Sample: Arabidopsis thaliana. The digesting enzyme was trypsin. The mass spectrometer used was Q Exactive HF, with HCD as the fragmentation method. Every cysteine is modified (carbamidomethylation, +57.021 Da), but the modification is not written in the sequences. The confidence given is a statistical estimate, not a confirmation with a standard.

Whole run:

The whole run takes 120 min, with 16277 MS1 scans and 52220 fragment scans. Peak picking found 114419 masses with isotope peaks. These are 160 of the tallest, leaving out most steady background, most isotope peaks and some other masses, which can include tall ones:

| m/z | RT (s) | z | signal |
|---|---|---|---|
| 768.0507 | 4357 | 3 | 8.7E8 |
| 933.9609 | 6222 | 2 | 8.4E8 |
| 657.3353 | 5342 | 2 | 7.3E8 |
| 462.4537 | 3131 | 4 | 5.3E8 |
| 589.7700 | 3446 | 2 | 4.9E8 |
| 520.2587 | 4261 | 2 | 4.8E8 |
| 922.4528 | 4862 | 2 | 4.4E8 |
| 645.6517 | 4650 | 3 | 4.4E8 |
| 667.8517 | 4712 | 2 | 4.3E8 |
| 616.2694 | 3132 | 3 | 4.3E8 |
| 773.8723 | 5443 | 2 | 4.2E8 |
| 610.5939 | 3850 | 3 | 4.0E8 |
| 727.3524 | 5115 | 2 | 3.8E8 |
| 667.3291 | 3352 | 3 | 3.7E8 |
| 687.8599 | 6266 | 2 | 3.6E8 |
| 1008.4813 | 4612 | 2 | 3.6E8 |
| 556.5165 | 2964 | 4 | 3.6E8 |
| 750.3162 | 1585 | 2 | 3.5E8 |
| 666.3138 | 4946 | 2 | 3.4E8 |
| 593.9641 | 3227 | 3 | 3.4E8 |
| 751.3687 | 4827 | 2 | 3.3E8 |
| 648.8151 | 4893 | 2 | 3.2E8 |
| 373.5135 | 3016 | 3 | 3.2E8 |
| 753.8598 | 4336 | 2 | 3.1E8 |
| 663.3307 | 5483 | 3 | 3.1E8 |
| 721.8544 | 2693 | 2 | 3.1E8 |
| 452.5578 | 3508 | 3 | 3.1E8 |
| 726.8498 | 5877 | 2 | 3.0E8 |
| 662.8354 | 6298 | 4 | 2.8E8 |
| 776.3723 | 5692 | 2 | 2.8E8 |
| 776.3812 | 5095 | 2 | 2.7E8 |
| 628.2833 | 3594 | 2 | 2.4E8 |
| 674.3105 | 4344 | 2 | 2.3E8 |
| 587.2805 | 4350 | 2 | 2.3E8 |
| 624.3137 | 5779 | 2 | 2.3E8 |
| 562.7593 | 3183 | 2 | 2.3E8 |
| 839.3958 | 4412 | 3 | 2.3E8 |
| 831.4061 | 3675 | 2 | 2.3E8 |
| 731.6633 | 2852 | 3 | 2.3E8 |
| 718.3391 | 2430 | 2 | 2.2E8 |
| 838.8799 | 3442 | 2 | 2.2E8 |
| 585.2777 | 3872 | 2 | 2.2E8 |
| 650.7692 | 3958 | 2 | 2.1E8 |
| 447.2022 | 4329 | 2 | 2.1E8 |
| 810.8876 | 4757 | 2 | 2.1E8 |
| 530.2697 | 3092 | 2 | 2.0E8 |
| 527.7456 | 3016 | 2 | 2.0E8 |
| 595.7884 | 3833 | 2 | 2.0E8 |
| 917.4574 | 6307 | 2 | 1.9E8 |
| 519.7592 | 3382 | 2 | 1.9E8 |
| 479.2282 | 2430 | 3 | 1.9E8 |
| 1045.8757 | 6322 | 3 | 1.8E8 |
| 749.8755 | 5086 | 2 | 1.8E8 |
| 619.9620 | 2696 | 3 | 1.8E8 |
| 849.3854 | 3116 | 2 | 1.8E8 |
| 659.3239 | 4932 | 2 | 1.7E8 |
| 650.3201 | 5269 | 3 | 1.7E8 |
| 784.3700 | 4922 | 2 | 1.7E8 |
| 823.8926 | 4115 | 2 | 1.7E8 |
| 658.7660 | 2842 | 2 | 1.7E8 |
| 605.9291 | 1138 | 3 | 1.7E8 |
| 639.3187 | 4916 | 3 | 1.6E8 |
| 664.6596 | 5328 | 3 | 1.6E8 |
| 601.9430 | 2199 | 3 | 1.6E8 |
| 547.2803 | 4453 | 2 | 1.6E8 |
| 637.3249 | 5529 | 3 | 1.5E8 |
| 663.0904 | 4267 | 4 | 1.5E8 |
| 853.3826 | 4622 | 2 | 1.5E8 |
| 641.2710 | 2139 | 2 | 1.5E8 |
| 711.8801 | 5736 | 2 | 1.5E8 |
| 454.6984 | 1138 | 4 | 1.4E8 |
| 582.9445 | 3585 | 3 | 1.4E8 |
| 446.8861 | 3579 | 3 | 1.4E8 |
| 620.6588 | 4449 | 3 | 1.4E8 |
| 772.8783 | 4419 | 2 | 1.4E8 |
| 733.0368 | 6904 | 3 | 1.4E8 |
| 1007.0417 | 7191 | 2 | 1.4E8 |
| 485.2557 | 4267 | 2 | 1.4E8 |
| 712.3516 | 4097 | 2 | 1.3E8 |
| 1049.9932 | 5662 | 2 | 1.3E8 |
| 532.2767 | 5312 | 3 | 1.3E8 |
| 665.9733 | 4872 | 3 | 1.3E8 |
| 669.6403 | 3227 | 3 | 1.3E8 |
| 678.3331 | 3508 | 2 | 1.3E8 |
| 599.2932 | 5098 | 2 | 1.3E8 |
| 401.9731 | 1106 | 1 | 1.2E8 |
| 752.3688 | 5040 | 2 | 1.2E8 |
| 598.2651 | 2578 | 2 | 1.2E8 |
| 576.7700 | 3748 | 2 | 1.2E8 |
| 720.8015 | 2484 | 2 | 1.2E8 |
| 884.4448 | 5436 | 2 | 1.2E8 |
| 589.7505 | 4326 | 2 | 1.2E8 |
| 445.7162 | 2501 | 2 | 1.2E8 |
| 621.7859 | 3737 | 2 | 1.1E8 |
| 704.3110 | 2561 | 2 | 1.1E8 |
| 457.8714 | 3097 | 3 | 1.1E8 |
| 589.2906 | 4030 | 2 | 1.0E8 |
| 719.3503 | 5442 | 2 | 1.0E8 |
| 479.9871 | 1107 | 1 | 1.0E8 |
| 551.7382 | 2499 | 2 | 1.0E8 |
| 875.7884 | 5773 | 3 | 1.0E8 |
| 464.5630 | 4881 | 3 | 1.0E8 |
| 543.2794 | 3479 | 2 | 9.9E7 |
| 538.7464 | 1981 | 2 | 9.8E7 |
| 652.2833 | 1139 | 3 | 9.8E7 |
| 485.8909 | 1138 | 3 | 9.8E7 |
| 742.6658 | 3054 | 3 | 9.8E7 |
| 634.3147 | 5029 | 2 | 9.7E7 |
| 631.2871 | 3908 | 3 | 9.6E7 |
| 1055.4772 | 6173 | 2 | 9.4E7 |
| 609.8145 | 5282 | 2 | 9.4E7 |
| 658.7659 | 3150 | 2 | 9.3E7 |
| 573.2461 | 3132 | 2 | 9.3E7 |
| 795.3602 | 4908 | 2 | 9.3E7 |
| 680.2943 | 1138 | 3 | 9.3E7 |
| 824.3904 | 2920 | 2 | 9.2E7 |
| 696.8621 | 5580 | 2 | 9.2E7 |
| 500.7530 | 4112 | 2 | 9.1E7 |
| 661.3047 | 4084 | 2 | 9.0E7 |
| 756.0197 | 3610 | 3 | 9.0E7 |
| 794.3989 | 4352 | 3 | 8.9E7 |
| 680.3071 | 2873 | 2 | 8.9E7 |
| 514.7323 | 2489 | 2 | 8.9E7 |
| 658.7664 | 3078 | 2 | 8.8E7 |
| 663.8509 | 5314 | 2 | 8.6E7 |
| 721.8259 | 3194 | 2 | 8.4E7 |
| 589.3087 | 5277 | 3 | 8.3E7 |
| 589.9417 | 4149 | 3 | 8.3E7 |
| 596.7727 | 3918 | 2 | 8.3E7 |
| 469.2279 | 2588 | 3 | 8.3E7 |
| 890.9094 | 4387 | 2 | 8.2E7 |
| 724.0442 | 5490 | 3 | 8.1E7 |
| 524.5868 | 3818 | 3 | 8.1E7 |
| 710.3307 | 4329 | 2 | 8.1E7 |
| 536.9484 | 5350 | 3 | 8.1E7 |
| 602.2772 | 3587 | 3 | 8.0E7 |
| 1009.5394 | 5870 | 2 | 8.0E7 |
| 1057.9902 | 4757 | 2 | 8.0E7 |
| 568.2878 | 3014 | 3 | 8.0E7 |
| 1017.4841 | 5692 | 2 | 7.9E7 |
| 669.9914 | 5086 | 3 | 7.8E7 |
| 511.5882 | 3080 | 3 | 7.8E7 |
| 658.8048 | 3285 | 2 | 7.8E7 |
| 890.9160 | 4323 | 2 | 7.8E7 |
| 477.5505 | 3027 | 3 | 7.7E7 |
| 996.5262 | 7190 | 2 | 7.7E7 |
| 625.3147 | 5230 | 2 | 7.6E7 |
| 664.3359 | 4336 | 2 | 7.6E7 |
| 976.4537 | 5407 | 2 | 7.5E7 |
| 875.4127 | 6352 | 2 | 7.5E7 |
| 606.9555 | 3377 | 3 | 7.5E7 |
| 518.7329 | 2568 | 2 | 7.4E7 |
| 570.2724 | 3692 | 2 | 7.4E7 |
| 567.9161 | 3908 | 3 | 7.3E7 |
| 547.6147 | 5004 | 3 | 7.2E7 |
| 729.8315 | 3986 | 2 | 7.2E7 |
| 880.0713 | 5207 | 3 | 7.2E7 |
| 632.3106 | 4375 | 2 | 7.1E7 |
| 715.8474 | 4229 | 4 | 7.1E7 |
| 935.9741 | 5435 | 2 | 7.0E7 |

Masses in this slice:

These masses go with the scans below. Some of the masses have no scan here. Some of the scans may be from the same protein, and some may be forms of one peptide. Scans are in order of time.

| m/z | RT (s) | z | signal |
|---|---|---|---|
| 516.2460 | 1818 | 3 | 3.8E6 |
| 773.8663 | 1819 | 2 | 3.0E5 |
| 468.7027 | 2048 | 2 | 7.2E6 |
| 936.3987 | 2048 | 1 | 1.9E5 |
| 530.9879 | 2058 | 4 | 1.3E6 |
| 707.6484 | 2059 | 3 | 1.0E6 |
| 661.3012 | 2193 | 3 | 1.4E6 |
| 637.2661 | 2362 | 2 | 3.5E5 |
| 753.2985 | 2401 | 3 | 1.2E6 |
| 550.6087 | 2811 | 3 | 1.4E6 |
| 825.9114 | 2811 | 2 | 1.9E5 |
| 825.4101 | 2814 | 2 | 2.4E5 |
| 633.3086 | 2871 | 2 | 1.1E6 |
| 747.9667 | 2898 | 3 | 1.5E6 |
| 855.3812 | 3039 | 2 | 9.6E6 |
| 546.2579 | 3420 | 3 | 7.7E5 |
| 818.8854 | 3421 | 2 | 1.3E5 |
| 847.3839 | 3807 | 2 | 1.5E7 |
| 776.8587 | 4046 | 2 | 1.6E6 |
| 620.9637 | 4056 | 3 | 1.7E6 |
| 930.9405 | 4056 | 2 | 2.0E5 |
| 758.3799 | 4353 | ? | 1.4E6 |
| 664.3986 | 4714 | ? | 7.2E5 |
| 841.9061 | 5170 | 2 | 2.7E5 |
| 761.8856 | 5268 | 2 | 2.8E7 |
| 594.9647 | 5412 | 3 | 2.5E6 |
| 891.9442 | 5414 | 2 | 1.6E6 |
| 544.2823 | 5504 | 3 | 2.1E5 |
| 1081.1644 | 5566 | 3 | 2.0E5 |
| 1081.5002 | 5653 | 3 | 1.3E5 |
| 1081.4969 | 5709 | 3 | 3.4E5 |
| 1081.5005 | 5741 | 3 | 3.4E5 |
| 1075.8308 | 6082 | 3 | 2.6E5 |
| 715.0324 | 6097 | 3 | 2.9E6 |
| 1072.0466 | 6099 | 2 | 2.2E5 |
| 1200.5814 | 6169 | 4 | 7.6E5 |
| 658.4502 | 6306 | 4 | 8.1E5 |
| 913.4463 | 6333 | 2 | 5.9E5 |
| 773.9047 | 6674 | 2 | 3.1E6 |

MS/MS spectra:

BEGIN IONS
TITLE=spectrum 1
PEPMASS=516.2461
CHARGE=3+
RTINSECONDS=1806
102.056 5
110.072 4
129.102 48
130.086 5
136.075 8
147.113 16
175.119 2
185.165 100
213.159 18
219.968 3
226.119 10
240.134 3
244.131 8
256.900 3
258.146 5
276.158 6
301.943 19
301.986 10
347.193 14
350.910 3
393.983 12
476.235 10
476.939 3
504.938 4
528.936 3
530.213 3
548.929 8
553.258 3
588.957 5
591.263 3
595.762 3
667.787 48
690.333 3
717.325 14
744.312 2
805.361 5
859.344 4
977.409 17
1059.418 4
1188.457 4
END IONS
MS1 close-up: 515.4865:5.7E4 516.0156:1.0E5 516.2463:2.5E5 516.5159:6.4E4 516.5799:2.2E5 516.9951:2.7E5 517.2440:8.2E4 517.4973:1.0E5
Marked peaks: 147.113 y1, 276.158 y2, 347.193 y3, 476.235 y4, 591.263 y5, 690.333 y6, 805.361 y7, 977.409 y9, 553.258 y10++, 667.787 y13++, 717.325 y14++, 213.159 b2, 129.102 y1-H2O, 130.086 y1-NH3, 258.146 y2-H2O, 185.165 a2, 244.131 internal DK, 102.056 immonium E
Candidates:
1) LVGGDKGDDVDEAEK: 99%
Source protein: DEK domain-containing chromatin-associated protein 4 (DEK4, F4K4Y5)

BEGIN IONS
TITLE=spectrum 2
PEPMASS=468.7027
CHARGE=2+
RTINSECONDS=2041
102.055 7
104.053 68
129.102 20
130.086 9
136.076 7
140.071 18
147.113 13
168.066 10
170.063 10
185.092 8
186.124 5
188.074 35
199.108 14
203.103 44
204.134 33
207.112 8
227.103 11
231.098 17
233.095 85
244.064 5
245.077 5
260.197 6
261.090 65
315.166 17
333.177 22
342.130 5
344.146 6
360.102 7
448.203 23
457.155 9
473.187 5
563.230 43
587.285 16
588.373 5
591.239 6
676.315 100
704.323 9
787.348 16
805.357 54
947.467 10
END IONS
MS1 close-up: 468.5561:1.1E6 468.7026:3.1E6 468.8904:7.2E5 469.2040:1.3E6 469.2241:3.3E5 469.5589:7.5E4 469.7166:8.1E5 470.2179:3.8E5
Marked peaks: 147.113 y1, 204.134 y2, 333.177 y3, 448.203 y4, 563.230 y5, 676.315 y6, 805.357 y7, 261.090 b2, 129.102 y1-H2O, 130.086 y1-NH3, 186.124 y2-H2O, 315.166 y3-H2O, 787.348 y7-H2O, 233.095 a2, 245.077 internal DE, 344.146 internal IDD, 360.102 internal DDE, 473.187 internal EIDD, 102.055 immonium E, 104.053 immonium M
Candidates:
1) MEIDDEGK: 99%
Source protein: DEK domain-containing chromatin-associated protein 4 (DEK4, F4K4Y5)

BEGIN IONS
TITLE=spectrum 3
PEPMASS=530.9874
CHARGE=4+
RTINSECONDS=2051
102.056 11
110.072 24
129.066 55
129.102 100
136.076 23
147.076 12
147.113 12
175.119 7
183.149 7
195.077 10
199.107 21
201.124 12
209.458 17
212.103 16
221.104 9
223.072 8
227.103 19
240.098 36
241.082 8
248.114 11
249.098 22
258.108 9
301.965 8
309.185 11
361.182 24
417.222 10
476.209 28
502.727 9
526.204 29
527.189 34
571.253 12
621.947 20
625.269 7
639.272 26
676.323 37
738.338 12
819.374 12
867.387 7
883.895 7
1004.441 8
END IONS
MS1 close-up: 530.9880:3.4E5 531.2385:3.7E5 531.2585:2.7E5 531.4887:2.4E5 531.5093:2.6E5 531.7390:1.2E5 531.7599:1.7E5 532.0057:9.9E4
Marked peaks: 147.113 y1, 309.185 y5++, 417.222 y7++, 819.374 y14++, 883.895 y15++, 621.947 y16+++, 258.108 b2, 129.102 y1-H2O, 240.098 b2-H2O, 241.082 b2-NH3, 102.056 a1
Candidates:
1) EQPEADKMDEDTDDKNLK: 90%
Source protein: DEK domain-containing chromatin-associated protein 4 (DEK4, F4K4Y5)

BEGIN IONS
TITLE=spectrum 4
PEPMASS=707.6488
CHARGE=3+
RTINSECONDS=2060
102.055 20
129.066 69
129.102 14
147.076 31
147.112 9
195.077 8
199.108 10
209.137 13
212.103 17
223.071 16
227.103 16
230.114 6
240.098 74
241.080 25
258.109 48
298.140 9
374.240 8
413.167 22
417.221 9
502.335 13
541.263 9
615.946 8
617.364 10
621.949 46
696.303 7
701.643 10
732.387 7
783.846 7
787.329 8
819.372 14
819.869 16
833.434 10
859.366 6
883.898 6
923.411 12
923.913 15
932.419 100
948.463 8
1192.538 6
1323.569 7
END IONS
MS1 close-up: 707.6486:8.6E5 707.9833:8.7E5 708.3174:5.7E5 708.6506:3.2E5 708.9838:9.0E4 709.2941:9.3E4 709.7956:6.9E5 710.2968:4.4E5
The same neutral mass as scan 3, at another charge and at about the same time. Shared peaks include that scan's b2, y1, y7++, y14++, y15++ and y16+++.
Marked peaks: 147.112 y1, 374.240 y3, 502.335 y4, 617.364 y5, 732.387 y6, 833.434 y7, 417.221 y7++, 948.463 y8, 1192.538 y10, 1323.569 y11, 783.846 y13++, 819.372 y14++, 883.898 y15++, 932.419 y16++, 621.949 y16+++, 258.109 b2, 129.102 y1-H2O, 923.411 y16-H2O++, 923.913 y16-NH3++, 240.098 b2-H2O, 241.080 b2-NH3, 102.055 a1, 230.114 a2, 701.643 precursor-H2O+++, 199.108 internal PE-CO, 227.103 internal PE, 298.140 internal PEA, 413.167 internal PEAD, 541.263 internal PEADK, 819.869 y14++ 13C
Candidates:
1) EQPEADKMDEDTDDKNLK: 99%
Source protein: DEK domain-containing chromatin-associated protein 4 (DEK4, F4K4Y5)

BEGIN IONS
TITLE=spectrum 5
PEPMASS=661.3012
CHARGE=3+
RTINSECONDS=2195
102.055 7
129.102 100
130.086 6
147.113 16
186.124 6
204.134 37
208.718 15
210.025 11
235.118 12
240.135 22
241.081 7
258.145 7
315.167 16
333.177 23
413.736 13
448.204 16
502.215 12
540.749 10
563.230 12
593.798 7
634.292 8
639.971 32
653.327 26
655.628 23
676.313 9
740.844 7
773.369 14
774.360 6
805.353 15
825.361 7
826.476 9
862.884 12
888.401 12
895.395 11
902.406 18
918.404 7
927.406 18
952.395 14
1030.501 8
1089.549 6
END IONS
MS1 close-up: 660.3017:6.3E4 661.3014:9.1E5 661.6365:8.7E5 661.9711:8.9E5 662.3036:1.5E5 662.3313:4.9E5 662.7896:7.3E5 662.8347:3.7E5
Against scan 2, the neutral mass is about 1045.49 Da heavier. Recurring here: that scan's y1, y2, y3, y4, y5, y6 and y7.
Marked peaks: 147.113 y1, 204.134 y2, 333.177 y3, 448.204 y4, 563.230 y5, 676.313 y6, 805.353 y7, 952.395 y8, 540.749 y9++, 740.844 y13++, 862.884 y15++, 927.406 y16++, 258.145 b2, 502.215 b4, 773.369 b7, 902.406 b8, 1030.501 b9, 825.361 b14++, 918.404 b16++, 129.102 y1-H2O, 130.086 y1-NH3, 186.124 y2-H2O, 315.167 y3-H2O, 240.135 b2-H2O, 639.971 precursor-CH4SO+++, 655.628 precursor-NH3+++, 102.055 immonium E
Candidates:
1) KEEDTGLEKM[Oxidation]EIDDEGK: 99%
Source protein: DEK domain-containing chromatin-associated protein 4 (DEK4, F4K4Y5)

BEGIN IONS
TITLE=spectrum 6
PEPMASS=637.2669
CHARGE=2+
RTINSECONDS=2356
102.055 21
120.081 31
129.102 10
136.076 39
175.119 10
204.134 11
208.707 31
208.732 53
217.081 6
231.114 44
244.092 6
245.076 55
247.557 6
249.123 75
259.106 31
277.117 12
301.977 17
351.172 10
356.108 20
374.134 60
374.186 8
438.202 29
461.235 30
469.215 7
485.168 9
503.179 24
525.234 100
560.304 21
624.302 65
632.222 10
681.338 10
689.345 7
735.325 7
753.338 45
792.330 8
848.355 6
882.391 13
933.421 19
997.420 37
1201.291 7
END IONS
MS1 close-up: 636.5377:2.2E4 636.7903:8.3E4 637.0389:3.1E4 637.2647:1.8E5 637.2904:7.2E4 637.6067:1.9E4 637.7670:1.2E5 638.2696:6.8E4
Marked peaks: 204.134 y2, 351.172 y3, 438.202 y4, 525.234 y5, 624.302 y6, 753.338 y7, 882.391 y8, 997.420 y9, 277.117 b2, 129.102 y1-H2O, 461.235 y5-CH4SO, 560.304 y6-CH4SO, 689.345 y7-CH4SO, 735.325 y7-H2O, 933.421 y9-CH4SO, 259.106 b2-H2O, 374.134 b3-H2O, 503.179 b4-H2O, 632.222 b5-H2O, 102.055 a1, 249.123 a2, 217.081 internal DE-CO, 245.076 internal DE, 120.081 immonium F
Candidates:
1) EFDEEVSSM[Oxidation]GK: 99%
Source protein: WEB family protein At3g02930, chloroplastic (At3g02930, Q9M8T5)

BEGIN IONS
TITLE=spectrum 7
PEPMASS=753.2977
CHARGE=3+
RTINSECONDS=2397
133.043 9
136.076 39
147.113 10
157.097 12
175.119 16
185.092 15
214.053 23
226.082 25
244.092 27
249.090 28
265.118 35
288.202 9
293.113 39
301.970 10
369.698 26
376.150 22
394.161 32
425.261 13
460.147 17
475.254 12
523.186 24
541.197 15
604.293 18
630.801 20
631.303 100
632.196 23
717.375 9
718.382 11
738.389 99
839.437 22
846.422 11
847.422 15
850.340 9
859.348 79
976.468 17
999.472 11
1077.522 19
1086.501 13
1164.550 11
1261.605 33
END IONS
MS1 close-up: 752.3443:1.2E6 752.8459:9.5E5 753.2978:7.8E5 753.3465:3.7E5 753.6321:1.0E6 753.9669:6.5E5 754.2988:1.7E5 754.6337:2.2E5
Marked peaks: 175.119 y1, 288.202 y2, 425.261 y3, 738.389 y6, 369.698 y6++, 839.437 y7, 999.472 y8, 1086.501 y9, 859.348 y15++, 293.113 b2, 394.161 b3, 541.197 b4, 850.340 y15-H2O++, 376.150 b3-H2O, 523.186 b4-H2O, 265.118 a2, 157.097 internal PS-CO, 185.092 internal PS, 249.090 internal TM[Oxidation], 460.147 internal PSCD, 632.196 internal PSCDGD, 133.043 immonium C(cam), 136.076 immonium Y
Candidates:
1) YETM[Oxidation]PSCDGDSCTPSEHLR: 99%
Source protein: Endoplasmic reticulum transmembrane protein (At3g03160, A0A384KI16)
Looks chimeric with: ENPSTEEIEAEQK/2 at m/z 752.34, with 147.113 y1, 244.092 b2, 475.254 y4, 604.293 y5, 717.375 y6, 846.422 y7

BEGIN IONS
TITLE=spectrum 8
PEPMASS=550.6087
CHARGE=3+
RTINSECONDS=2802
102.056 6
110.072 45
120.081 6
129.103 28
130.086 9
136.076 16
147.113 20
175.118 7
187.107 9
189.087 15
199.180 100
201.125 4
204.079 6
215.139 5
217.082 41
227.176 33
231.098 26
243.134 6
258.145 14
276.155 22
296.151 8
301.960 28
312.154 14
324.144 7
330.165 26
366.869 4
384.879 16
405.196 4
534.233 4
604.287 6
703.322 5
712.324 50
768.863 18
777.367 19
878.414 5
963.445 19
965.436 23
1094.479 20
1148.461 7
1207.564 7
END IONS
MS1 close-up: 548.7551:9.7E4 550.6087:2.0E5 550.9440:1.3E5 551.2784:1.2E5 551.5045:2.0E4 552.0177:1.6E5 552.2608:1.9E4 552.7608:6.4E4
Marked peaks: 147.113 y1, 276.155 y2, 405.196 y3, 534.233 y4, 878.414 y7, 965.436 y8, 1094.479 y9, 1207.564 y10, 604.287 y10++, 712.324 y12++, 768.863 y13++, 227.176 b2, 129.103 y1-H2O, 130.086 y1-NH3, 258.145 y2-H2O, 703.322 y12-H2O++, 199.180 a2, 189.087 internal SE-CO, 215.139 internal EL-CO, 217.082 internal SE, 243.134 internal EL, 312.154 internal LSE-H2O, 330.165 internal LSE, 102.056 immonium E
Candidates:
1) ILSELESSKEEEEK: 99%
Source protein: WEB family protein At3g02930, chloroplastic (At3g02930, Q9M8T5)

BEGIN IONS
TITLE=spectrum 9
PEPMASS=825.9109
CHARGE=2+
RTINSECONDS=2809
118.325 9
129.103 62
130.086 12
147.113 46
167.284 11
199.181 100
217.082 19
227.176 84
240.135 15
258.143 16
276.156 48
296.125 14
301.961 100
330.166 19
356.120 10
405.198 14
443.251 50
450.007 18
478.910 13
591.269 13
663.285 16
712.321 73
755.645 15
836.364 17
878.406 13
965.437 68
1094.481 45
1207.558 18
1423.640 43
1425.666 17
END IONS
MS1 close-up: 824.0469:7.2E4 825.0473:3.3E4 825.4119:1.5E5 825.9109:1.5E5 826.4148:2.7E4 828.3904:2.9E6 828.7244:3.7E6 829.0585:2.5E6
Marked peaks: 147.113 y1, 276.156 y2, 405.198 y3, 663.285 y5, 878.406 y7, 965.437 y8, 1094.481 y9, 1207.558 y10, 1423.640 y12, 712.321 y12++, 227.176 b2, 443.251 b4, 129.103 y1-H2O, 130.086 y1-NH3, 258.143 y2-H2O, 199.181 a2, 217.082 internal SE, 330.166 internal LSE
Candidates:
1) ILSELESSKEEEEK as its M+1 isotope: 99%
Source protein: WEB family protein At3g02930, chloroplastic (At3g02930, Q9M8T5)

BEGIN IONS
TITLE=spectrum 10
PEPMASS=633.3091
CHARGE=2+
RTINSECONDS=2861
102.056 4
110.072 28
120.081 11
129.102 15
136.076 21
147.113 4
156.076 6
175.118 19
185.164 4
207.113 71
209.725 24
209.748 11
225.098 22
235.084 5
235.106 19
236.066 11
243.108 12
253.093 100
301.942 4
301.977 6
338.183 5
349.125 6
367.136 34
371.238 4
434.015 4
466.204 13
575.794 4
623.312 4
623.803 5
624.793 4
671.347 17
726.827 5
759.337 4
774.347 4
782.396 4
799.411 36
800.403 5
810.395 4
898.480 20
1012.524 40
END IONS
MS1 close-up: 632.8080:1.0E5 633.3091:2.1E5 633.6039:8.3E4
Marked peaks: no ion series assigned
Candidates: unassigned

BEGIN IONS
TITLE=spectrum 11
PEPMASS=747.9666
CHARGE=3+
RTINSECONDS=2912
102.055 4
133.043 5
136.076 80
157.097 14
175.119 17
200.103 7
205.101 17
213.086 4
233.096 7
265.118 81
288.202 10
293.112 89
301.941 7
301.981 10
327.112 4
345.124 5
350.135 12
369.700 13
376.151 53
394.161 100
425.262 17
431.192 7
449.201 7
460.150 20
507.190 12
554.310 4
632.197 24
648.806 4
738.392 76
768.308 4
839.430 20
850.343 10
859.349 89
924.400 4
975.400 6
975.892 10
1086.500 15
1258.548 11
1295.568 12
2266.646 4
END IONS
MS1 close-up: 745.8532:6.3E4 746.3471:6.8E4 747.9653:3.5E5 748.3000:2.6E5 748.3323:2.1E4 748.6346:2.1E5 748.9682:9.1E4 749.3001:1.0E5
Against scan 7, the neutral mass is about 15.99 Da lighter. Shared peaks include scan 7's y1, y2, y3, y6, y6++, y7, y9 and y15++.
Marked peaks: 175.119 y1, 288.202 y2, 425.262 y3, 554.310 y4, 738.392 y6, 369.700 y6++, 839.430 y7, 1086.500 y9, 1258.548 y11, 859.349 y15++, 975.400 y17++, 293.112 b2, 394.161 b3, 850.343 y15-H2O++, 376.151 b3-H2O, 507.190 b4-H2O, 265.118 a2, 205.101 internal TM-CO, 233.096 internal TM, 327.112 internal PSC-H2O, 345.124 internal PSC, 460.150 internal PSCD, 632.197 internal PSCDGD, 102.055 immonium E, 133.043 immonium C(cam), 136.076 immonium Y
Candidates:
1) YETMPSCDGDSCTPSEHLR: 99%
Source protein: Endoplasmic reticulum transmembrane protein (At3g03160, A0A384KI16)

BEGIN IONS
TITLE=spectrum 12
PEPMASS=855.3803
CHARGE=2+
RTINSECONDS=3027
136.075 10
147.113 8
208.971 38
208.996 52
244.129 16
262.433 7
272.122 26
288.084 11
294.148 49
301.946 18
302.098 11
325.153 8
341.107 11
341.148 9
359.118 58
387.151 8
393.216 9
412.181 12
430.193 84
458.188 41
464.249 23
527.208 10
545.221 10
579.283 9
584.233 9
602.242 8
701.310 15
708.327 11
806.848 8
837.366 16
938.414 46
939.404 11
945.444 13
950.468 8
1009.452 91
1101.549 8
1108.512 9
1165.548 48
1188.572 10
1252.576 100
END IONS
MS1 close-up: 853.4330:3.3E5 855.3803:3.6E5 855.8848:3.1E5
Marked peaks: 147.113 y1, 294.148 y2, 393.216 y3, 464.249 y4, 579.283 y5, 708.327 y6, 837.366 y7, 938.414 y8, 1009.452 y9, 1108.512 y10, 1165.548 y11, 1252.576 y12, 302.098 b3, 359.118 b4, 458.188 b5, 545.221 b6, 602.242 b7, 701.310 b8, 1101.549 y11-CH4SO, 1188.572 y12-CH4SO, 341.107 b4-H2O, 527.208 b6-H2O, 584.233 b7-H2O, 430.193 a5, 244.129 internal GVS, 272.122 internal DGV, 288.084 internal DDG, 387.151 internal DDGV
Candidates:
1) ADDGVSGVATEEDAVM[Oxidation]K: 99%
Source protein: DEK domain-containing chromatin-associated protein 4 (DEK4, F4K4Y5)

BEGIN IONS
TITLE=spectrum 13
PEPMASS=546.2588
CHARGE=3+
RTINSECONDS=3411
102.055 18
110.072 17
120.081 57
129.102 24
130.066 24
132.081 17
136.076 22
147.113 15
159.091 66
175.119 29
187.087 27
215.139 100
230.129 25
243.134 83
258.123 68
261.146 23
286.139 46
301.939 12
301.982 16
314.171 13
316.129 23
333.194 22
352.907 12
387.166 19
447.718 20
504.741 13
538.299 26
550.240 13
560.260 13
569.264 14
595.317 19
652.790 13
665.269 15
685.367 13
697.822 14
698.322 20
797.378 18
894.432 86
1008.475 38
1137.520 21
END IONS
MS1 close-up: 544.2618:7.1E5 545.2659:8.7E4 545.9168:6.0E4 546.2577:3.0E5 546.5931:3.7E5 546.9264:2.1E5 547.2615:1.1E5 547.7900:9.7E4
Marked peaks: 175.119 y1, 595.317 y4, 797.378 y6, 894.432 y7, 447.718 y7++, 1008.475 y8, 504.741 y8++, 1137.520 y9, 569.264 y9++, 697.822 y11++, 243.134 b2, 314.171 b3, 560.260 y9-H2O++, 215.139 a2, 230.129 internal AW-CO, 258.123 internal AW, 316.129 internal WE, 387.166 internal EAW, 102.055 immonium E, 136.076 immonium Y, 159.091 immonium W, 698.322 y11++ 13C
Candidates:
1) IEAWENPSDYKER: 99%
Source protein: Polygalacturonase QRT2 (QRT2, Q9SFB7)

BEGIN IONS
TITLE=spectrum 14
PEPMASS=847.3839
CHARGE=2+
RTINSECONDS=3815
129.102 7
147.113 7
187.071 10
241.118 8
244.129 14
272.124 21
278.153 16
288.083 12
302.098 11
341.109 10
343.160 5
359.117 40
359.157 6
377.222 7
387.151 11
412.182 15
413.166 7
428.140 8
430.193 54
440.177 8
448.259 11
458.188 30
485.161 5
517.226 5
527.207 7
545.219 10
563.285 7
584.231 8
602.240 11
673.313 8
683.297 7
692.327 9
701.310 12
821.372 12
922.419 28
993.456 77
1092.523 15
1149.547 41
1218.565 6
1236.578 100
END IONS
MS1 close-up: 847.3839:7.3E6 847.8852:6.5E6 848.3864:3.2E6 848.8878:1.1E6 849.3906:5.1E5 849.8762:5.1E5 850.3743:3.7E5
Relative to scan 12, the neutral mass is about 15.99 Da lighter. The peaks in common include that scan's b3, b4, b5, b6, b7, b8 and y1. Moved by the same mass: scan 12's y2 to 278.153, y3 to 377.222, y4 to 448.259, y5 to 563.285, y6 to 692.327.
Marked peaks: 147.113 y1, 278.153 y2, 377.222 y3, 448.259 y4, 563.285 y5, 692.327 y6, 821.372 y7, 922.419 y8, 993.456 y9, 1092.523 y10, 1149.547 y11, 1236.578 y12, 187.071 b2, 302.098 b3, 359.117 b4, 458.188 b5, 545.219 b6, 602.240 b7, 701.310 b8, 129.102 y1-H2O, 1218.565 y12-H2O, 341.109 b4-H2O, 440.177 b5-H2O, 527.207 b6-H2O, 584.231 b7-H2O, 683.297 b8-H2O, 430.193 a5, 517.226 a6, 673.313 a8, 244.129 internal GVS, 272.124 internal DGV, 288.083 internal DDG, 359.157 internal DGVS, 387.151 internal DDGV
Candidates:
1) ADDGVSGVATEEDAVMK: 99%
Source protein: DEK domain-containing chromatin-associated protein 4 (DEK4, F4K4Y5)

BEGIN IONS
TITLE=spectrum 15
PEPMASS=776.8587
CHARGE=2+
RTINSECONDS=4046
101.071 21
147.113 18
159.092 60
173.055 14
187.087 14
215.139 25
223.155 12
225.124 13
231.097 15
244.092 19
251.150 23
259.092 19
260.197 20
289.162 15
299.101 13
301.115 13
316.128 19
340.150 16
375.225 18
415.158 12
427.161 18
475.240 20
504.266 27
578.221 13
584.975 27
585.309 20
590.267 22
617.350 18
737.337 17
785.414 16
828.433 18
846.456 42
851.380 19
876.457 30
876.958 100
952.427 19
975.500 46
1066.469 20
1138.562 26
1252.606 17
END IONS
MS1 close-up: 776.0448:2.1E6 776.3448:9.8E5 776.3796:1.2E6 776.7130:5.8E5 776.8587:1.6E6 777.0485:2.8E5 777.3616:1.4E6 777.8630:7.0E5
Marked peaks: 147.113 y1, 260.197 y2, 375.225 y3, 504.266 y4, 617.350 y5, 846.456 y7, 975.500 y8, 1138.562 y9, 1252.606 y10, 173.055 b2, 301.115 b3, 415.158 b4, 578.221 b5, 101.071 immonium Q
Candidates:
1) GDQNYETQIEDLK: 99%
Source protein: WEB family protein At3g02930, chloroplastic (At3g02930, Q9M8T5)

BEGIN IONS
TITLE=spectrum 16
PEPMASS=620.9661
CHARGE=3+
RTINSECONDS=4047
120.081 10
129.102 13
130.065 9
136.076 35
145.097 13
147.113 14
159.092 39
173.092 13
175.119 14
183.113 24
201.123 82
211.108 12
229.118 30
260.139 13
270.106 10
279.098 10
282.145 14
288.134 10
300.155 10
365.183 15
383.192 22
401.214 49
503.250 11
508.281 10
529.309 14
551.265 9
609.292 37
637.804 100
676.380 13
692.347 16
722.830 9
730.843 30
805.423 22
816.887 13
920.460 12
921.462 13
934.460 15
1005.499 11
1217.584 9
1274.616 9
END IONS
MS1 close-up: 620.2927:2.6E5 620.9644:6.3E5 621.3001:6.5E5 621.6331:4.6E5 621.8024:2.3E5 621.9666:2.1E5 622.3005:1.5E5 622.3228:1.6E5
Marked peaks: 175.119 y1, 401.214 y3, 529.309 y4, 676.380 y5, 805.423 y6, 934.460 y7, 1005.499 y8, 503.250 y8++, 1217.584 y10, 609.292 y10++, 637.804 y11++, 816.887 y14++, 229.118 b2, 300.155 b3, 730.843 b13++, 211.108 b2-H2O, 282.145 b3-H2O, 383.192 b4-H2O, 201.123 a2, 145.097 internal AT-CO, 173.092 internal AT, 260.139 internal TW-CO, 270.106 internal GPD, 288.134 internal TW, 120.081 immonium F, 159.092 immonium W
Candidates:
1) EVATWGPDAEEFKPER: 99%
Source protein: Cytochrome P450 71A25 (CYP71A25, Q9STK8)

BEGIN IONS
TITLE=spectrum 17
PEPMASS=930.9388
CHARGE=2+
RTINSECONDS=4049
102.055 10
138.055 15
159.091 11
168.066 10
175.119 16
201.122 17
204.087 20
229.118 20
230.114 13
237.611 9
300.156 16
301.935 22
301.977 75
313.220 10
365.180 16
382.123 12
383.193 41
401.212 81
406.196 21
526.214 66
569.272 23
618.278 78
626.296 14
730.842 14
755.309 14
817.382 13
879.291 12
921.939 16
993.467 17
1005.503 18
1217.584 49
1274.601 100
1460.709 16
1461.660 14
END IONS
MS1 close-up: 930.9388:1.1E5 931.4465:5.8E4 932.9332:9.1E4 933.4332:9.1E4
Same neutral mass as scan 16, at another charge and at about the same time. The peaks in common include that scan's b2, b3, b13++, y1, y3, y8 and y10.
Marked peaks: 175.119 y1, 401.212 y3, 1005.503 y8, 1217.584 y10, 1274.601 y11, 229.118 b2, 300.156 b3, 730.842 b13++, 383.193 b4-H2O, 569.272 b5-H2O, 626.296 b6-H2O, 102.055 a1, 201.122 a2, 921.939 precursor-H2O++, 159.091 immonium W
Candidates:
1) EVATWGPDAEEFKPER: 99%
Source protein: Cytochrome P450 71A25 (CYP71A25, Q9STK8)

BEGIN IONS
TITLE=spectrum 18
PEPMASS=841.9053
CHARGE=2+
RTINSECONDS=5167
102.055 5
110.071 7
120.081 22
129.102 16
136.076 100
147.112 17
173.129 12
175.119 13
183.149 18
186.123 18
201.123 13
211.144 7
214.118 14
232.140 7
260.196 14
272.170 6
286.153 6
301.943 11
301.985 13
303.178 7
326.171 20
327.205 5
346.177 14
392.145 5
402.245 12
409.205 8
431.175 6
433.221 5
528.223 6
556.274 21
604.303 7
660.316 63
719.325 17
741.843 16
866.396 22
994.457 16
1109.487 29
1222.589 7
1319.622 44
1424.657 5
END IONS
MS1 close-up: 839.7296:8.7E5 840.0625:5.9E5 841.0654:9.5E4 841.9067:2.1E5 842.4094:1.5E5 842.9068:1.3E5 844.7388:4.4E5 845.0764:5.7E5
Marked peaks: 175.119 y1, 232.140 y2, 303.178 y3, 402.245 y4, 604.303 y6, 719.325 y7, 866.396 y8, 994.457 y9, 1109.487 y10, 1319.622 y12, 660.316 y12++, 741.843 y13++, 201.123 b2, 286.153 y3-NH3, 346.177 b3-H2O, 173.129 a2, 183.149 internal PL-CO, 211.144 internal PL, 326.171 internal PLD, 120.081 immonium F, 136.076 immonium Y
Candidates:
1) LSYPLDQFDSDVAGR: 99%
Source protein: Squalene epoxidase 3 (SQE3, Q8VYH2)

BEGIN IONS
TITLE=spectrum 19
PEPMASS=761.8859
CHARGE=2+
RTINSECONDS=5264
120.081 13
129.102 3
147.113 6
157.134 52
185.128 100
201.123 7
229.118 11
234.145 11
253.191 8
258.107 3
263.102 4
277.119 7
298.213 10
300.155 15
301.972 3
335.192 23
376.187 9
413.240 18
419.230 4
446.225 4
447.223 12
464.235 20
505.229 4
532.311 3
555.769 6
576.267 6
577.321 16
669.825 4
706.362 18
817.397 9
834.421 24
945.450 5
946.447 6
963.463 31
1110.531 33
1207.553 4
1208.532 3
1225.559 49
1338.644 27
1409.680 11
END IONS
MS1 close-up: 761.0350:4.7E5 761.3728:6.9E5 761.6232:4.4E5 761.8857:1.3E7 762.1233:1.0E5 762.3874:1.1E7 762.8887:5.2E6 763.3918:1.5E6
Marked peaks: 147.113 y1, 234.145 y2, 335.192 y3, 464.235 y4, 577.321 y5, 706.362 y6, 834.421 y7, 963.463 y8, 1110.531 y9, 555.769 y9++, 1225.559 y10, 1338.644 y11, 669.825 y11++, 1409.680 y12, 185.128 b2, 298.213 b3, 413.240 b4, 946.447 b8, 129.102 y1-H2O, 446.225 y4-H2O, 945.450 y8-H2O, 1207.553 y10-H2O, 1208.532 y10-NH3, 157.134 a2, 201.123 internal LD-CO, 229.118 internal LD, 258.107 internal EQ, 263.102 internal DF, 277.119 internal FE, 300.155 internal ALD, 376.187 internal LDF, 447.223 internal ALDF, 505.229 internal LDFE, 120.081 immonium F
Candidates:
1) IALDFEQELETSK: 99%
Source protein: Actin-4 (ACT4, P53494)

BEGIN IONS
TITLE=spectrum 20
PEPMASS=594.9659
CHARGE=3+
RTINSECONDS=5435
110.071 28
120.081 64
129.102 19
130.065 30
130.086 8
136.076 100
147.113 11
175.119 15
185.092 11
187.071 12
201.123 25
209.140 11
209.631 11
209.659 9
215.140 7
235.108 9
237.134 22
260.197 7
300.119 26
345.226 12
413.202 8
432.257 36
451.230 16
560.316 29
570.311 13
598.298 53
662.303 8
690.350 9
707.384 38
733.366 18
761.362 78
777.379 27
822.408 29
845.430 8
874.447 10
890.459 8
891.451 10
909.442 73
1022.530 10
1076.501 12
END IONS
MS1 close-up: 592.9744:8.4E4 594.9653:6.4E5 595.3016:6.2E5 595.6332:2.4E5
Marked peaks: 175.119 y1, 345.226 y3, 432.257 y4, 560.316 y5, 707.384 y6, 822.408 y7, 909.442 y8, 1022.530 y9, 237.134 b2, 451.230 b4, 598.298 b5, 761.362 b6, 874.447 b7, 1076.501 b9, 209.140 a2, 733.366 a6, 201.123 internal IS, 110.071 immonium H, 120.081 immonium F, 136.076 immonium Y
Candidates:
1) HVVDFYISDFQSGLR: 99%
Source protein: Uncharacterized membrane protein At1g16860 (At1g16860, Q9FZ45)

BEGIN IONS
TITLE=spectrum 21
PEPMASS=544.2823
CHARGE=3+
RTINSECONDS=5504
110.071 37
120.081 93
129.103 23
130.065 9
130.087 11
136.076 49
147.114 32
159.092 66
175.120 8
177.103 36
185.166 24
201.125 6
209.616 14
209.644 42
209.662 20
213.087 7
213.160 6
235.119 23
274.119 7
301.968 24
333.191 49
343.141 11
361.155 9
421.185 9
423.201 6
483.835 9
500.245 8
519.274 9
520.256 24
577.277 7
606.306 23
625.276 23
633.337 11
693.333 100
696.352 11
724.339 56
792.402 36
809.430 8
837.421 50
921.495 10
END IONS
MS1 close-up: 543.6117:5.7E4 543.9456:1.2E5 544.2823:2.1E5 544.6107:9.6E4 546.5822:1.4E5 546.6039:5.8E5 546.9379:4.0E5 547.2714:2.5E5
Marked peaks: 147.114 y1, 333.191 y2, 519.274 y3, 606.306 y4, 693.333 y5, 792.402 y6, 625.276 b6, 724.339 b7, 837.421 b8, 129.103 y1-H2O, 130.087 y1-NH3, 177.103 a2, 809.430 a8, 185.166 internal VL-CO, 213.160 internal VL, 235.119 internal PH, 274.119 internal SW, 421.185 internal PHGE, 633.337 internal PHGEVL, 110.071 immonium H, 120.081 immonium F, 159.092 immonium W
Candidates:
1) GFPHGEVLVSSWWK as its M+2 isotope: 99%
Source protein: Acyltransferase GLAUCE (GLC, O80816)

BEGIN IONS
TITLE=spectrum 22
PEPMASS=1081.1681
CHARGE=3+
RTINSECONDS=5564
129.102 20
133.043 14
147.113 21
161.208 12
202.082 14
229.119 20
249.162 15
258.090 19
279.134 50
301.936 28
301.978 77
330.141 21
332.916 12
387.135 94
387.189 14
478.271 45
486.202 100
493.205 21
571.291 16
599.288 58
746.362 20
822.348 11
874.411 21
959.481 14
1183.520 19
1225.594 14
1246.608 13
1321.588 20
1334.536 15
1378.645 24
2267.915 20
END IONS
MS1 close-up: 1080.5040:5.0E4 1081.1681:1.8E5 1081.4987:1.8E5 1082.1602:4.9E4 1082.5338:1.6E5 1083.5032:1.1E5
Marked peaks: 147.113 y1, 478.271 y4, 1321.588 y23++, 258.090 b2, 387.135 b3, 486.202 b4, 599.288 b5, 746.362 b6, 874.411 b7, 129.102 y1-H2O, 1183.520 b21-H2O++, 133.043 a1, 571.291 a5, 229.119 internal EV
Candidates:
1) CPEVLFQPSM[Oxidation]IGMENPGIHETTYN[Deamidated]SIMK as its M+1 isotope: 50%
2) CPEVLFQPSM[Oxidation]IGMENPGIHETTYNSIMK as its M+2 isotope: 15%
3) CPEVLFQPSMIGM[Oxidation]ENPGIHETTYNSIMK as its M+2 isotope: 15%
4) CPEVLFQPSM[Oxidation]IGMEN[Deamidated]PGIHETTYNSIMK as its M+1 isotope: 5%
Source protein: Actin-4 (ACT4, P53494) (or a close relative)

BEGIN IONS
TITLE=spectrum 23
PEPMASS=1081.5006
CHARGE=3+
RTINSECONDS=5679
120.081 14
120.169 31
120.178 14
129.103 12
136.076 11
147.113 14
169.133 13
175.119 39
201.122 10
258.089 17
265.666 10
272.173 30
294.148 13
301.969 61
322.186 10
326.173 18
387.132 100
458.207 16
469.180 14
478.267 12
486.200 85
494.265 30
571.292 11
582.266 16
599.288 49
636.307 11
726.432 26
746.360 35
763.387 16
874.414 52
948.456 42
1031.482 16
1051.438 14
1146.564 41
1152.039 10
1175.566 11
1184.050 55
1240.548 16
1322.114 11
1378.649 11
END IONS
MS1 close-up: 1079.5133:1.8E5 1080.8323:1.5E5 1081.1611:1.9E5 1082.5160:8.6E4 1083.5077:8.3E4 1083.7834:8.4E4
Marked peaks: 147.113 y1, 294.148 y2, 494.265 y4, 1240.548 y10, 1184.050 y21++, 258.089 b2, 387.132 b3, 486.200 b4, 599.288 b5, 746.360 b6, 874.414 b7, 129.103 y1-H2O, 1152.039 y21-CH4SO++, 458.207 a4, 571.292 a5, 201.122 internal SI, 326.173 internal PEV, 120.081 immonium F, 136.076 immonium Y
Candidates:
1) CPEVLFQPSMIGMENPGIHETTYN[Deamidated]SIM[Oxidation]K as its M+2 isotope: 90%
Source protein: Actin-4 (ACT4, P53494) (or a close relative)

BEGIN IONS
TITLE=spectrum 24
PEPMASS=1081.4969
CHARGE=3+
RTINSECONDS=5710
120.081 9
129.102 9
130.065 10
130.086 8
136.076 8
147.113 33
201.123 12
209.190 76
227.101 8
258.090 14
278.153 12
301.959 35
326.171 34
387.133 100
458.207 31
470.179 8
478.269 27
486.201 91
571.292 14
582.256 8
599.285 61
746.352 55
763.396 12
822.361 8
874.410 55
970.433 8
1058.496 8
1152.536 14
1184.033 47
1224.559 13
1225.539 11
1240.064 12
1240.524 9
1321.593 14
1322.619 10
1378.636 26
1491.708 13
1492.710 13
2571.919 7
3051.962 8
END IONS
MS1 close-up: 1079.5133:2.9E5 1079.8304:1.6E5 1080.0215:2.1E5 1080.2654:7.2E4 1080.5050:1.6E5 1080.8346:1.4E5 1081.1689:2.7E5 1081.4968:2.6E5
Marked peaks: 147.113 y1, 278.153 y2, 478.269 y4, 1224.559 y10, 1491.708 y13, 1184.033 y21++, 1321.593 y23++, 258.090 b2, 387.133 b3, 486.201 b4, 599.285 b5, 746.352 b6, 874.410 b7, 1058.496 b9, 129.102 y1-H2O, 130.086 y1-NH3, 458.207 a4, 571.292 a5, 201.123 internal SI, 227.101 internal PE, 326.171 internal PEV, 120.081 immonium F, 136.076 immonium Y, 1492.710 y13 13C
Candidates:
1) CPEVLFQPSM[Oxidation]IGMENPGIHETTYN[Deamidated]SIMK as its M+2 isotope: 90%
Source protein: Actin-4 (ACT4, P53494) (or a close relative)

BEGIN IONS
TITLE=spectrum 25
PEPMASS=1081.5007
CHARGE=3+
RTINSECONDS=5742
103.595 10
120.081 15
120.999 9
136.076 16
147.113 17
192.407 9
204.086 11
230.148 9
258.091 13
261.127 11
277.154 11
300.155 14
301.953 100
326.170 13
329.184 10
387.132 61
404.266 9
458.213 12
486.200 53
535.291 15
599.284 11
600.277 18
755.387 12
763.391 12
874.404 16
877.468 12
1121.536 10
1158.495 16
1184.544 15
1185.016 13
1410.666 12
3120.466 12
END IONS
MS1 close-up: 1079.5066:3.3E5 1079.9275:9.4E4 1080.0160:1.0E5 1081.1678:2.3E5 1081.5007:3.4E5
Marked peaks: 147.113 y1, 755.387 y6, 258.091 b2, 387.132 b3, 486.200 b4, 599.284 b5, 874.404 b7, 261.127 y2-NH3, 326.170 internal PEV, 120.081 immonium F, 136.076 immonium Y
Candidates:
1) CPEVLFQPSM[Oxidation]IGMENPGIHETTYNSIMK as its M+3 isotope: 35%
2) CPEVLFQPSMIGM[Oxidation]ENPGIHETTYNSIMK as its M+3 isotope: 35%
3) CPEVLFQPSMIGMENPGIHETTYN[Deamidated]SIM[Oxidation]K as its M+2 isotope: 10%
Source protein: Actin-4 (ACT4, P53494) (or a close relative), if the peptide is right

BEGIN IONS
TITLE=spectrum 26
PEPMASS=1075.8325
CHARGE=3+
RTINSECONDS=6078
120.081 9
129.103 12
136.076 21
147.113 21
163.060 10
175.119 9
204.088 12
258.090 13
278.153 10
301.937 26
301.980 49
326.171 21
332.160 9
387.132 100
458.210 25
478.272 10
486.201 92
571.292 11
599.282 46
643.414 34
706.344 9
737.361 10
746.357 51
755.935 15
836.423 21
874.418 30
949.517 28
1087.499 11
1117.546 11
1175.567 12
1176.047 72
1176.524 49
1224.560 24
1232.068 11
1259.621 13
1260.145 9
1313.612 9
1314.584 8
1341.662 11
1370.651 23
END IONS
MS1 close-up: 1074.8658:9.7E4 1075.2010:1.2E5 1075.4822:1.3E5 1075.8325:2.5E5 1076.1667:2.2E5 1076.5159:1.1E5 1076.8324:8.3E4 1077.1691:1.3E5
Marked peaks: 147.113 y1, 278.153 y2, 478.272 y4, 1087.499 y9, 1224.560 y10, 1176.047 y21++, 1313.612 y23++, 258.090 b2, 387.132 b3, 486.201 b4, 599.282 b5, 746.357 b6, 874.418 b7, 129.103 y1-H2O, 737.361 y13-H2O++, 458.210 a4, 571.292 a5, 326.171 internal PEV, 120.081 immonium F, 136.076 immonium Y
Candidates:
1) CPEVLFQPSMIGMENPGIHETTYN[Deamidated]SIMK as its M+1 isotope: 90%
Source protein: Actin-4 (ACT4, P53494) (or a close relative)

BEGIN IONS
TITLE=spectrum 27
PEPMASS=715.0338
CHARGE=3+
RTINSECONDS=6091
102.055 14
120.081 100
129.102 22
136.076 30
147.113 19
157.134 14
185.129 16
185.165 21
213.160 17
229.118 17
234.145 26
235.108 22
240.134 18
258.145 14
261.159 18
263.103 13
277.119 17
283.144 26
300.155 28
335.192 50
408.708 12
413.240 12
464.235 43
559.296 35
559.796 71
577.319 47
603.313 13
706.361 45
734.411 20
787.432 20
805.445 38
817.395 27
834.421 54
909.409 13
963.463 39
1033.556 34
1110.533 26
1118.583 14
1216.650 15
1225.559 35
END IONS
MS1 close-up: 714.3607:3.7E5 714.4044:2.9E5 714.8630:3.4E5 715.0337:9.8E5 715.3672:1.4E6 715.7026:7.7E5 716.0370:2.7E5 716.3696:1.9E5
Relative to scan 19, this peptide measures about 620.32 Da heavier. Shared peaks include scan 19's y3, y4, y5, y6, y7, y8, y9 and y10. Shifted by that mass: scan 19's b2 to 805.445 (b7 here), b4 to 1033.556 (b9 here).
Marked peaks: 147.113 y1, 234.145 y2, 335.192 y3, 464.235 y4, 577.319 y5, 706.361 y6, 834.421 y7, 963.463 y8, 1110.533 y9, 1225.559 y10, 258.145 b2, 734.411 b6, 805.445 b7, 1033.556 b9, 129.102 y1-H2O, 817.395 y7-NH3, 408.708 y7-H2O++, 240.134 b2-H2O, 603.313 b5-H2O, 787.432 b7-H2O, 102.055 a1, 157.134 internal IA-CO, 185.129 internal IA, 229.118 internal LD, 235.108 internal DF-CO, 263.103 internal DF, 277.119 internal FE, 300.155 internal ALD, 413.240 internal IALD, 120.081 immonium F, 136.076 immonium Y
Candidates:
1) EKLSYIALDFEQELETSK: 99%
Source protein: Actin-4 (ACT4, P53494)

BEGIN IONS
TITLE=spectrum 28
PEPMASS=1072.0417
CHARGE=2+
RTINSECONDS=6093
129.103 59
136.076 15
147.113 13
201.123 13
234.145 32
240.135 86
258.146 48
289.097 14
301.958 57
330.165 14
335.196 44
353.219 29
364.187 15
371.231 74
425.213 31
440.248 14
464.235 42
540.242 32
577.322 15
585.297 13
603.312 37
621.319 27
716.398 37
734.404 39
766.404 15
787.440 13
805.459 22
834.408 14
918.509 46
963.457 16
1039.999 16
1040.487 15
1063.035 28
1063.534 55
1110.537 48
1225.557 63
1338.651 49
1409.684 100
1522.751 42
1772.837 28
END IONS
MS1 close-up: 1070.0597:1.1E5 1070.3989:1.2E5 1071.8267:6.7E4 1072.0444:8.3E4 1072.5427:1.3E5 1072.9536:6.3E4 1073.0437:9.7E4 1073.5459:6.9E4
The same neutral mass as scan 27, at another charge and at about the same time. Recurring here: scan 27's y2, y3, y4, y5, y7, y8, y9 and y10.
Marked peaks: 147.113 y1, 234.145 y2, 335.196 y3, 464.235 y4, 577.322 y5, 834.408 y7, 963.457 y8, 1110.537 y9, 1225.557 y10, 1338.651 y11, 1409.684 y12, 1522.751 y13, 1772.837 y15, 258.146 b2, 371.231 b3, 621.319 b5, 734.404 b6, 805.459 b7, 129.103 y1-H2O, 240.135 b2-H2O, 353.219 b3-H2O, 440.248 b4-H2O, 603.312 b5-H2O, 716.398 b6-H2O, 787.440 b7-H2O, 1063.035 precursor-H2O++, 1063.534 precursor-NH3++, 201.123 internal LS, 364.187 internal LSY, 136.076 immonium Y
Candidates:
1) EKLSYIALDFEQELETSK: 99%
Source protein: Actin-4 (ACT4, P53494)

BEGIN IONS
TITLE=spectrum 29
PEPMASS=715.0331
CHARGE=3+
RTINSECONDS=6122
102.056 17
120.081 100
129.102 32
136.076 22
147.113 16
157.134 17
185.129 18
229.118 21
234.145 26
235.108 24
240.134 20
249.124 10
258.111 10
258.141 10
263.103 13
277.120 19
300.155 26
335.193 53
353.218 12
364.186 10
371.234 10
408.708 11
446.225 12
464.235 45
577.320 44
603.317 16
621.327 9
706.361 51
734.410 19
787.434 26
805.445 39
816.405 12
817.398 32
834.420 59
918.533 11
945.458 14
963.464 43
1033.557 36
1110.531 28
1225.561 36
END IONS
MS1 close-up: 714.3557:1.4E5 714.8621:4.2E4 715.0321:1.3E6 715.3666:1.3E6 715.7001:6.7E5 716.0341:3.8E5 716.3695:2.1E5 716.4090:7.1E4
Same precursor as scan 27. Recurring here: scan 27's y3, y4, y5, y6, y7, y8, y9 and y10.
Marked peaks: 147.113 y1, 234.145 y2, 335.193 y3, 464.235 y4, 577.320 y5, 706.361 y6, 834.420 y7, 963.464 y8, 1110.531 y9, 1225.561 y10, 621.327 b5, 734.410 b6, 805.445 b7, 918.533 b8, 1033.557 b9, 129.102 y1-H2O, 446.225 y4-H2O, 816.405 y7-H2O, 817.398 y7-NH3, 408.708 y7-H2O++, 945.458 y8-H2O, 240.134 b2-H2O, 353.218 b3-H2O, 603.317 b5-H2O, 787.434 b7-H2O, 102.056 a1, 157.134 internal IA-CO, 185.129 internal IA, 229.118 internal LD, 235.108 internal DF-CO, 249.124 internal FE-CO, 263.103 internal DF, 277.120 internal FE, 300.155 internal ALD, 364.186 internal LSY, 120.081 immonium F, 136.076 immonium Y
Candidates:
1) EKLSYIALDFEQELETSK: 99%
Source protein: Actin-4 (ACT4, P53494)

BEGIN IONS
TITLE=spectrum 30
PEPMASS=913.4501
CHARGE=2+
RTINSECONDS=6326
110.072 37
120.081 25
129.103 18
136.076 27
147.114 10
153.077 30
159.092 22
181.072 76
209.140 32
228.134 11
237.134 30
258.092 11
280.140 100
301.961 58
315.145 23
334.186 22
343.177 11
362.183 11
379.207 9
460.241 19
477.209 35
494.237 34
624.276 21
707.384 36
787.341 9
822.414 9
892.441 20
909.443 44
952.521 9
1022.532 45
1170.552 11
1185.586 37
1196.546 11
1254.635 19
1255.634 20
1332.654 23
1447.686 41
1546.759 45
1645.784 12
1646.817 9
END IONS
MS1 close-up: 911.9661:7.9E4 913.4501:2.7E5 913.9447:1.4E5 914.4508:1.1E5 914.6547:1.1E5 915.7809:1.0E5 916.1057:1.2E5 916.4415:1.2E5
Relative to scan 20, the neutral mass is about 43.01 Da heavier. Recurring here: that scan's y6, y7, y8 and y9. Shifted by that mass: scan 20's b2 to 280.140, b4 to 494.237.
Marked peaks: 707.384 y6, 822.414 y7, 909.443 y8, 1022.532 y9, 1185.586 y10, 1332.654 y11, 1447.686 y12, 1546.759 y13, 181.072 b1, 280.140 b2, 379.207 b3, 494.237 b4, 153.077 a1, 110.072 immonium H, 120.081 immonium F, 136.076 immonium Y
Candidates:
1) [Carbamyl]-HVVDFYISDFQSGLR: 90%
Source protein: Uncharacterized membrane protein At1g16860 (At1g16860, Q9FZ45)

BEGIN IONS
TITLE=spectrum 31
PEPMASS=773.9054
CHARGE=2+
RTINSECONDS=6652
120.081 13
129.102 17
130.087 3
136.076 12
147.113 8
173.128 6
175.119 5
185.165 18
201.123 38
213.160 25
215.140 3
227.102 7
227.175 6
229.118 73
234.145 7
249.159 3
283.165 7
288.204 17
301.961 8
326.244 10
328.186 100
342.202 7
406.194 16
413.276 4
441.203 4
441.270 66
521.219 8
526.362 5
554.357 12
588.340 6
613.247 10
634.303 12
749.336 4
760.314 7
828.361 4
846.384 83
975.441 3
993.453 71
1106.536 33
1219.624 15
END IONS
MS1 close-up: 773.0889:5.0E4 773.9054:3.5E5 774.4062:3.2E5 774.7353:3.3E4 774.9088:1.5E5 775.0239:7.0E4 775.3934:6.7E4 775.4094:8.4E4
Marked peaks: 147.113 y1, 234.145 y2, 406.194 y4, 521.219 y5, 634.303 y6, 749.336 y7, 846.384 y8, 993.453 y9, 1106.536 y10, 1219.624 y11, 229.118 b2, 328.186 b3, 441.270 b4, 554.357 b5, 129.102 y1-H2O, 130.087 y1-NH3, 975.441 y9-H2O, 201.123 a2, 413.276 a4, 526.362 a5, 185.165 internal IV-CO, 213.160 internal IV, 227.175 internal LL, 326.244 internal IVL, 613.247 internal PDIDGD, 120.081 immonium F
Candidates:
1) DIVLLFPDIDGDSK: 99%
Source protein: Acyltransferase GLAUCE (GLC, O80816)

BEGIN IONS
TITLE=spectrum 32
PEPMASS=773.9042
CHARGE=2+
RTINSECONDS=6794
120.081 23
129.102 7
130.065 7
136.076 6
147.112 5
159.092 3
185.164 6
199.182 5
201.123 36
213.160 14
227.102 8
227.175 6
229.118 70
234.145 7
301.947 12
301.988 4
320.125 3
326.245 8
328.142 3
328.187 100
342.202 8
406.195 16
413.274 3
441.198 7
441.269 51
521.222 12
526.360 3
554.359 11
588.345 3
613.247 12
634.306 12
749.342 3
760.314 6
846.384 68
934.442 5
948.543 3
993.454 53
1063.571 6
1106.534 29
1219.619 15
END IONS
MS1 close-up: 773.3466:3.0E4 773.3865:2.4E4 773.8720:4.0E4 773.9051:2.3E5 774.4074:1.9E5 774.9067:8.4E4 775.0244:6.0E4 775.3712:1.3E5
The same precursor as scan 31, but 2 min later. The peaks in common include scan 31's y4, y5, y6, y7, y8, y9, y10 and y11.
Marked peaks: 147.112 y1, 234.145 y2, 406.195 y4, 521.222 y5, 634.306 y6, 749.342 y7, 846.384 y8, 993.454 y9, 1106.534 y10, 1219.619 y11, 229.118 b2, 328.187 b3, 441.269 b4, 554.359 b5, 129.102 y1-H2O, 201.123 a2, 413.274 a4, 526.360 a5, 185.164 internal IV-CO, 199.182 internal LL-CO, 213.160 internal IV, 227.175 internal LL, 326.245 internal IVL, 441.198 internal PDID, 613.247 internal PDIDGD, 120.081 immonium F
Candidates:
1) DIVLLFPDIDGDSK: 99%
Source protein: Acyltransferase GLAUCE (GLC, O80816)

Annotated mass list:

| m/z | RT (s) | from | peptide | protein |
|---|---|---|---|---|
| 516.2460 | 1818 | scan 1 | LVGGDKGDDVDEAEK | DEK4 |
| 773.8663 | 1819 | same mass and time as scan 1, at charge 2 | LVGGDKGDDVDEAEK | DEK4 |
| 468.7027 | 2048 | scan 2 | MEIDDEGK | DEK4 |
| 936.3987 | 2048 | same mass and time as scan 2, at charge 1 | MEIDDEGK | DEK4 |
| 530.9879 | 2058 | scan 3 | EQPEADKMDEDTDDKNLK | DEK4 |
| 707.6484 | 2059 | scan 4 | EQPEADKMDEDTDDKNLK | DEK4 |
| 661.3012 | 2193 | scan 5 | KEEDTGLEKM[Oxidation]EIDDEGK | DEK4 |
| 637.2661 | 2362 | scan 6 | EFDEEVSSM[Oxidation]GK | At3g02930 |
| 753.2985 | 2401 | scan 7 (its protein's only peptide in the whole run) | YETM[Oxidation]PSCDGDSCTPSEHLR | Endoplasmic reticulum transmembrane protein (A0A384KI16) (rests on one peptide) |
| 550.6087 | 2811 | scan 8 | ILSELESSKEEEEK | At3g02930 |
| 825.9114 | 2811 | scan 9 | ILSELESSKEEEEK as its M+1 isotope | At3g02930 |
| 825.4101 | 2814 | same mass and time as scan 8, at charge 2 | ILSELESSKEEEEK | At3g02930 |
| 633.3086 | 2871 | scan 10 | no label | - |
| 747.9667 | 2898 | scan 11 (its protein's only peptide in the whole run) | YETMPSCDGDSCTPSEHLR | Endoplasmic reticulum transmembrane protein (A0A384KI16) (rests on one peptide) |
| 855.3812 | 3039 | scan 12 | ADDGVSGVATEEDAVM[Oxidation]K | DEK4 |
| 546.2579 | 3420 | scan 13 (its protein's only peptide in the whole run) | IEAWENPSDYKER | QRT2 (rests on one peptide) |
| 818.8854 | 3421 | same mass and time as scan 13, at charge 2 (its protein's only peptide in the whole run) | IEAWENPSDYKER | QRT2 (rests on one peptide) |
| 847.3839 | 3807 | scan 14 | ADDGVSGVATEEDAVMK | DEK4 |
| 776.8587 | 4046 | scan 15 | GDQNYETQIEDLK | At3g02930 |
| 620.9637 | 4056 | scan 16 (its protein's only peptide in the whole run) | EVATWGPDAEEFKPER | CYP71A25 (rests on one peptide) |
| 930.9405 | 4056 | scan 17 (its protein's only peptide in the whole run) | EVATWGPDAEEFKPER | CYP71A25 (rests on one peptide) |
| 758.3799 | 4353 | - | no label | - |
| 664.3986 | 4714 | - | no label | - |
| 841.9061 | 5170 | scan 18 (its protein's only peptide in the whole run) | LSYPLDQFDSDVAGR | SQE3 (rests on one peptide) |
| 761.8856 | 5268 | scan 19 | IALDFEQELETSK | ACT4 |
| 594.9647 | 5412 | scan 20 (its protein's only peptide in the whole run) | HVVDFYISDFQSGLR | At1g16860 (rests on one peptide) |
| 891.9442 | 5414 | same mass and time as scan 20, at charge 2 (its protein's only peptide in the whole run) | HVVDFYISDFQSGLR | At1g16860 (rests on one peptide) |
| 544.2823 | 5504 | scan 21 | GFPHGEVLVSSWWK as its M+2 isotope | GLC |
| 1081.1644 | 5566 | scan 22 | CPEVLFQPSM[Oxidation]IGMENPGIHETTYN[Deamidated]SIMK as its M+1 isotope (modification uncertain) | ACT4 (or a close relative) |
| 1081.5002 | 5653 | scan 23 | CPEVLFQPSMIGMENPGIHETTYN[Deamidated]SIM[Oxidation]K as its M+2 isotope | ACT4 (or a close relative) |
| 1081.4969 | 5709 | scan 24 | CPEVLFQPSM[Oxidation]IGMENPGIHETTYN[Deamidated]SIMK as its M+2 isotope | ACT4 (or a close relative) |
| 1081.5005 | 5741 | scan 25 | CPEVLFQPSM[Oxidation]IGMENPGIHETTYNSIMK as its M+3 isotope (only a guess) | ACT4 (or a close relative), if the peptide is right |
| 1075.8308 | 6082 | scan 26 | CPEVLFQPSMIGMENPGIHETTYN[Deamidated]SIMK as its M+1 isotope | ACT4 (or a close relative) |
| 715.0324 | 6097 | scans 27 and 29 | EKLSYIALDFEQELETSK | ACT4 |
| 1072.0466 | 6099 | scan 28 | EKLSYIALDFEQELETSK | ACT4 |
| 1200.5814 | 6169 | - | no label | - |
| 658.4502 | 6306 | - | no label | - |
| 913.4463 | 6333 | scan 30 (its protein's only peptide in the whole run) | [Carbamyl]-HVVDFYISDFQSGLR | At1g16860 (rests on one peptide) |
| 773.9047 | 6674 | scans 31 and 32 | DIVLLFPDIDGDSK | GLC |

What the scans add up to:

- Scans 1, 2, 3, 4, 5, 12 and 14: 5 peptides of DEK domain-containing chromatin-associated protein 4 (DEK4, F4K4Y5). These scans cover residues 46-62, 90-124 and 168-182 of its 778 residues.
- Scans 6, 8, 9 and 15: 3 peptides of WEB family protein At3g02930, chloroplastic (At3g02930, Q9M8T5). These scans cover residues 437-450, 480-492 and 547-557 of its 806 residues.
- Scans 19, 22, 23, 24, 26, 27, 28 and 29: 3 peptides of Actin-4 (ACT4, P53494). These scans cover residues 216-233 and 259-286 of its 377 residues. 1 of the peptides could also come from a close relative. Scan 25 may belong here too.
- Scans 21, 31 and 32: 2 peptides of Acyltransferase GLAUCE (GLC, O80816). These scans cover residues 374-387 and 412-425 of its 450 residues.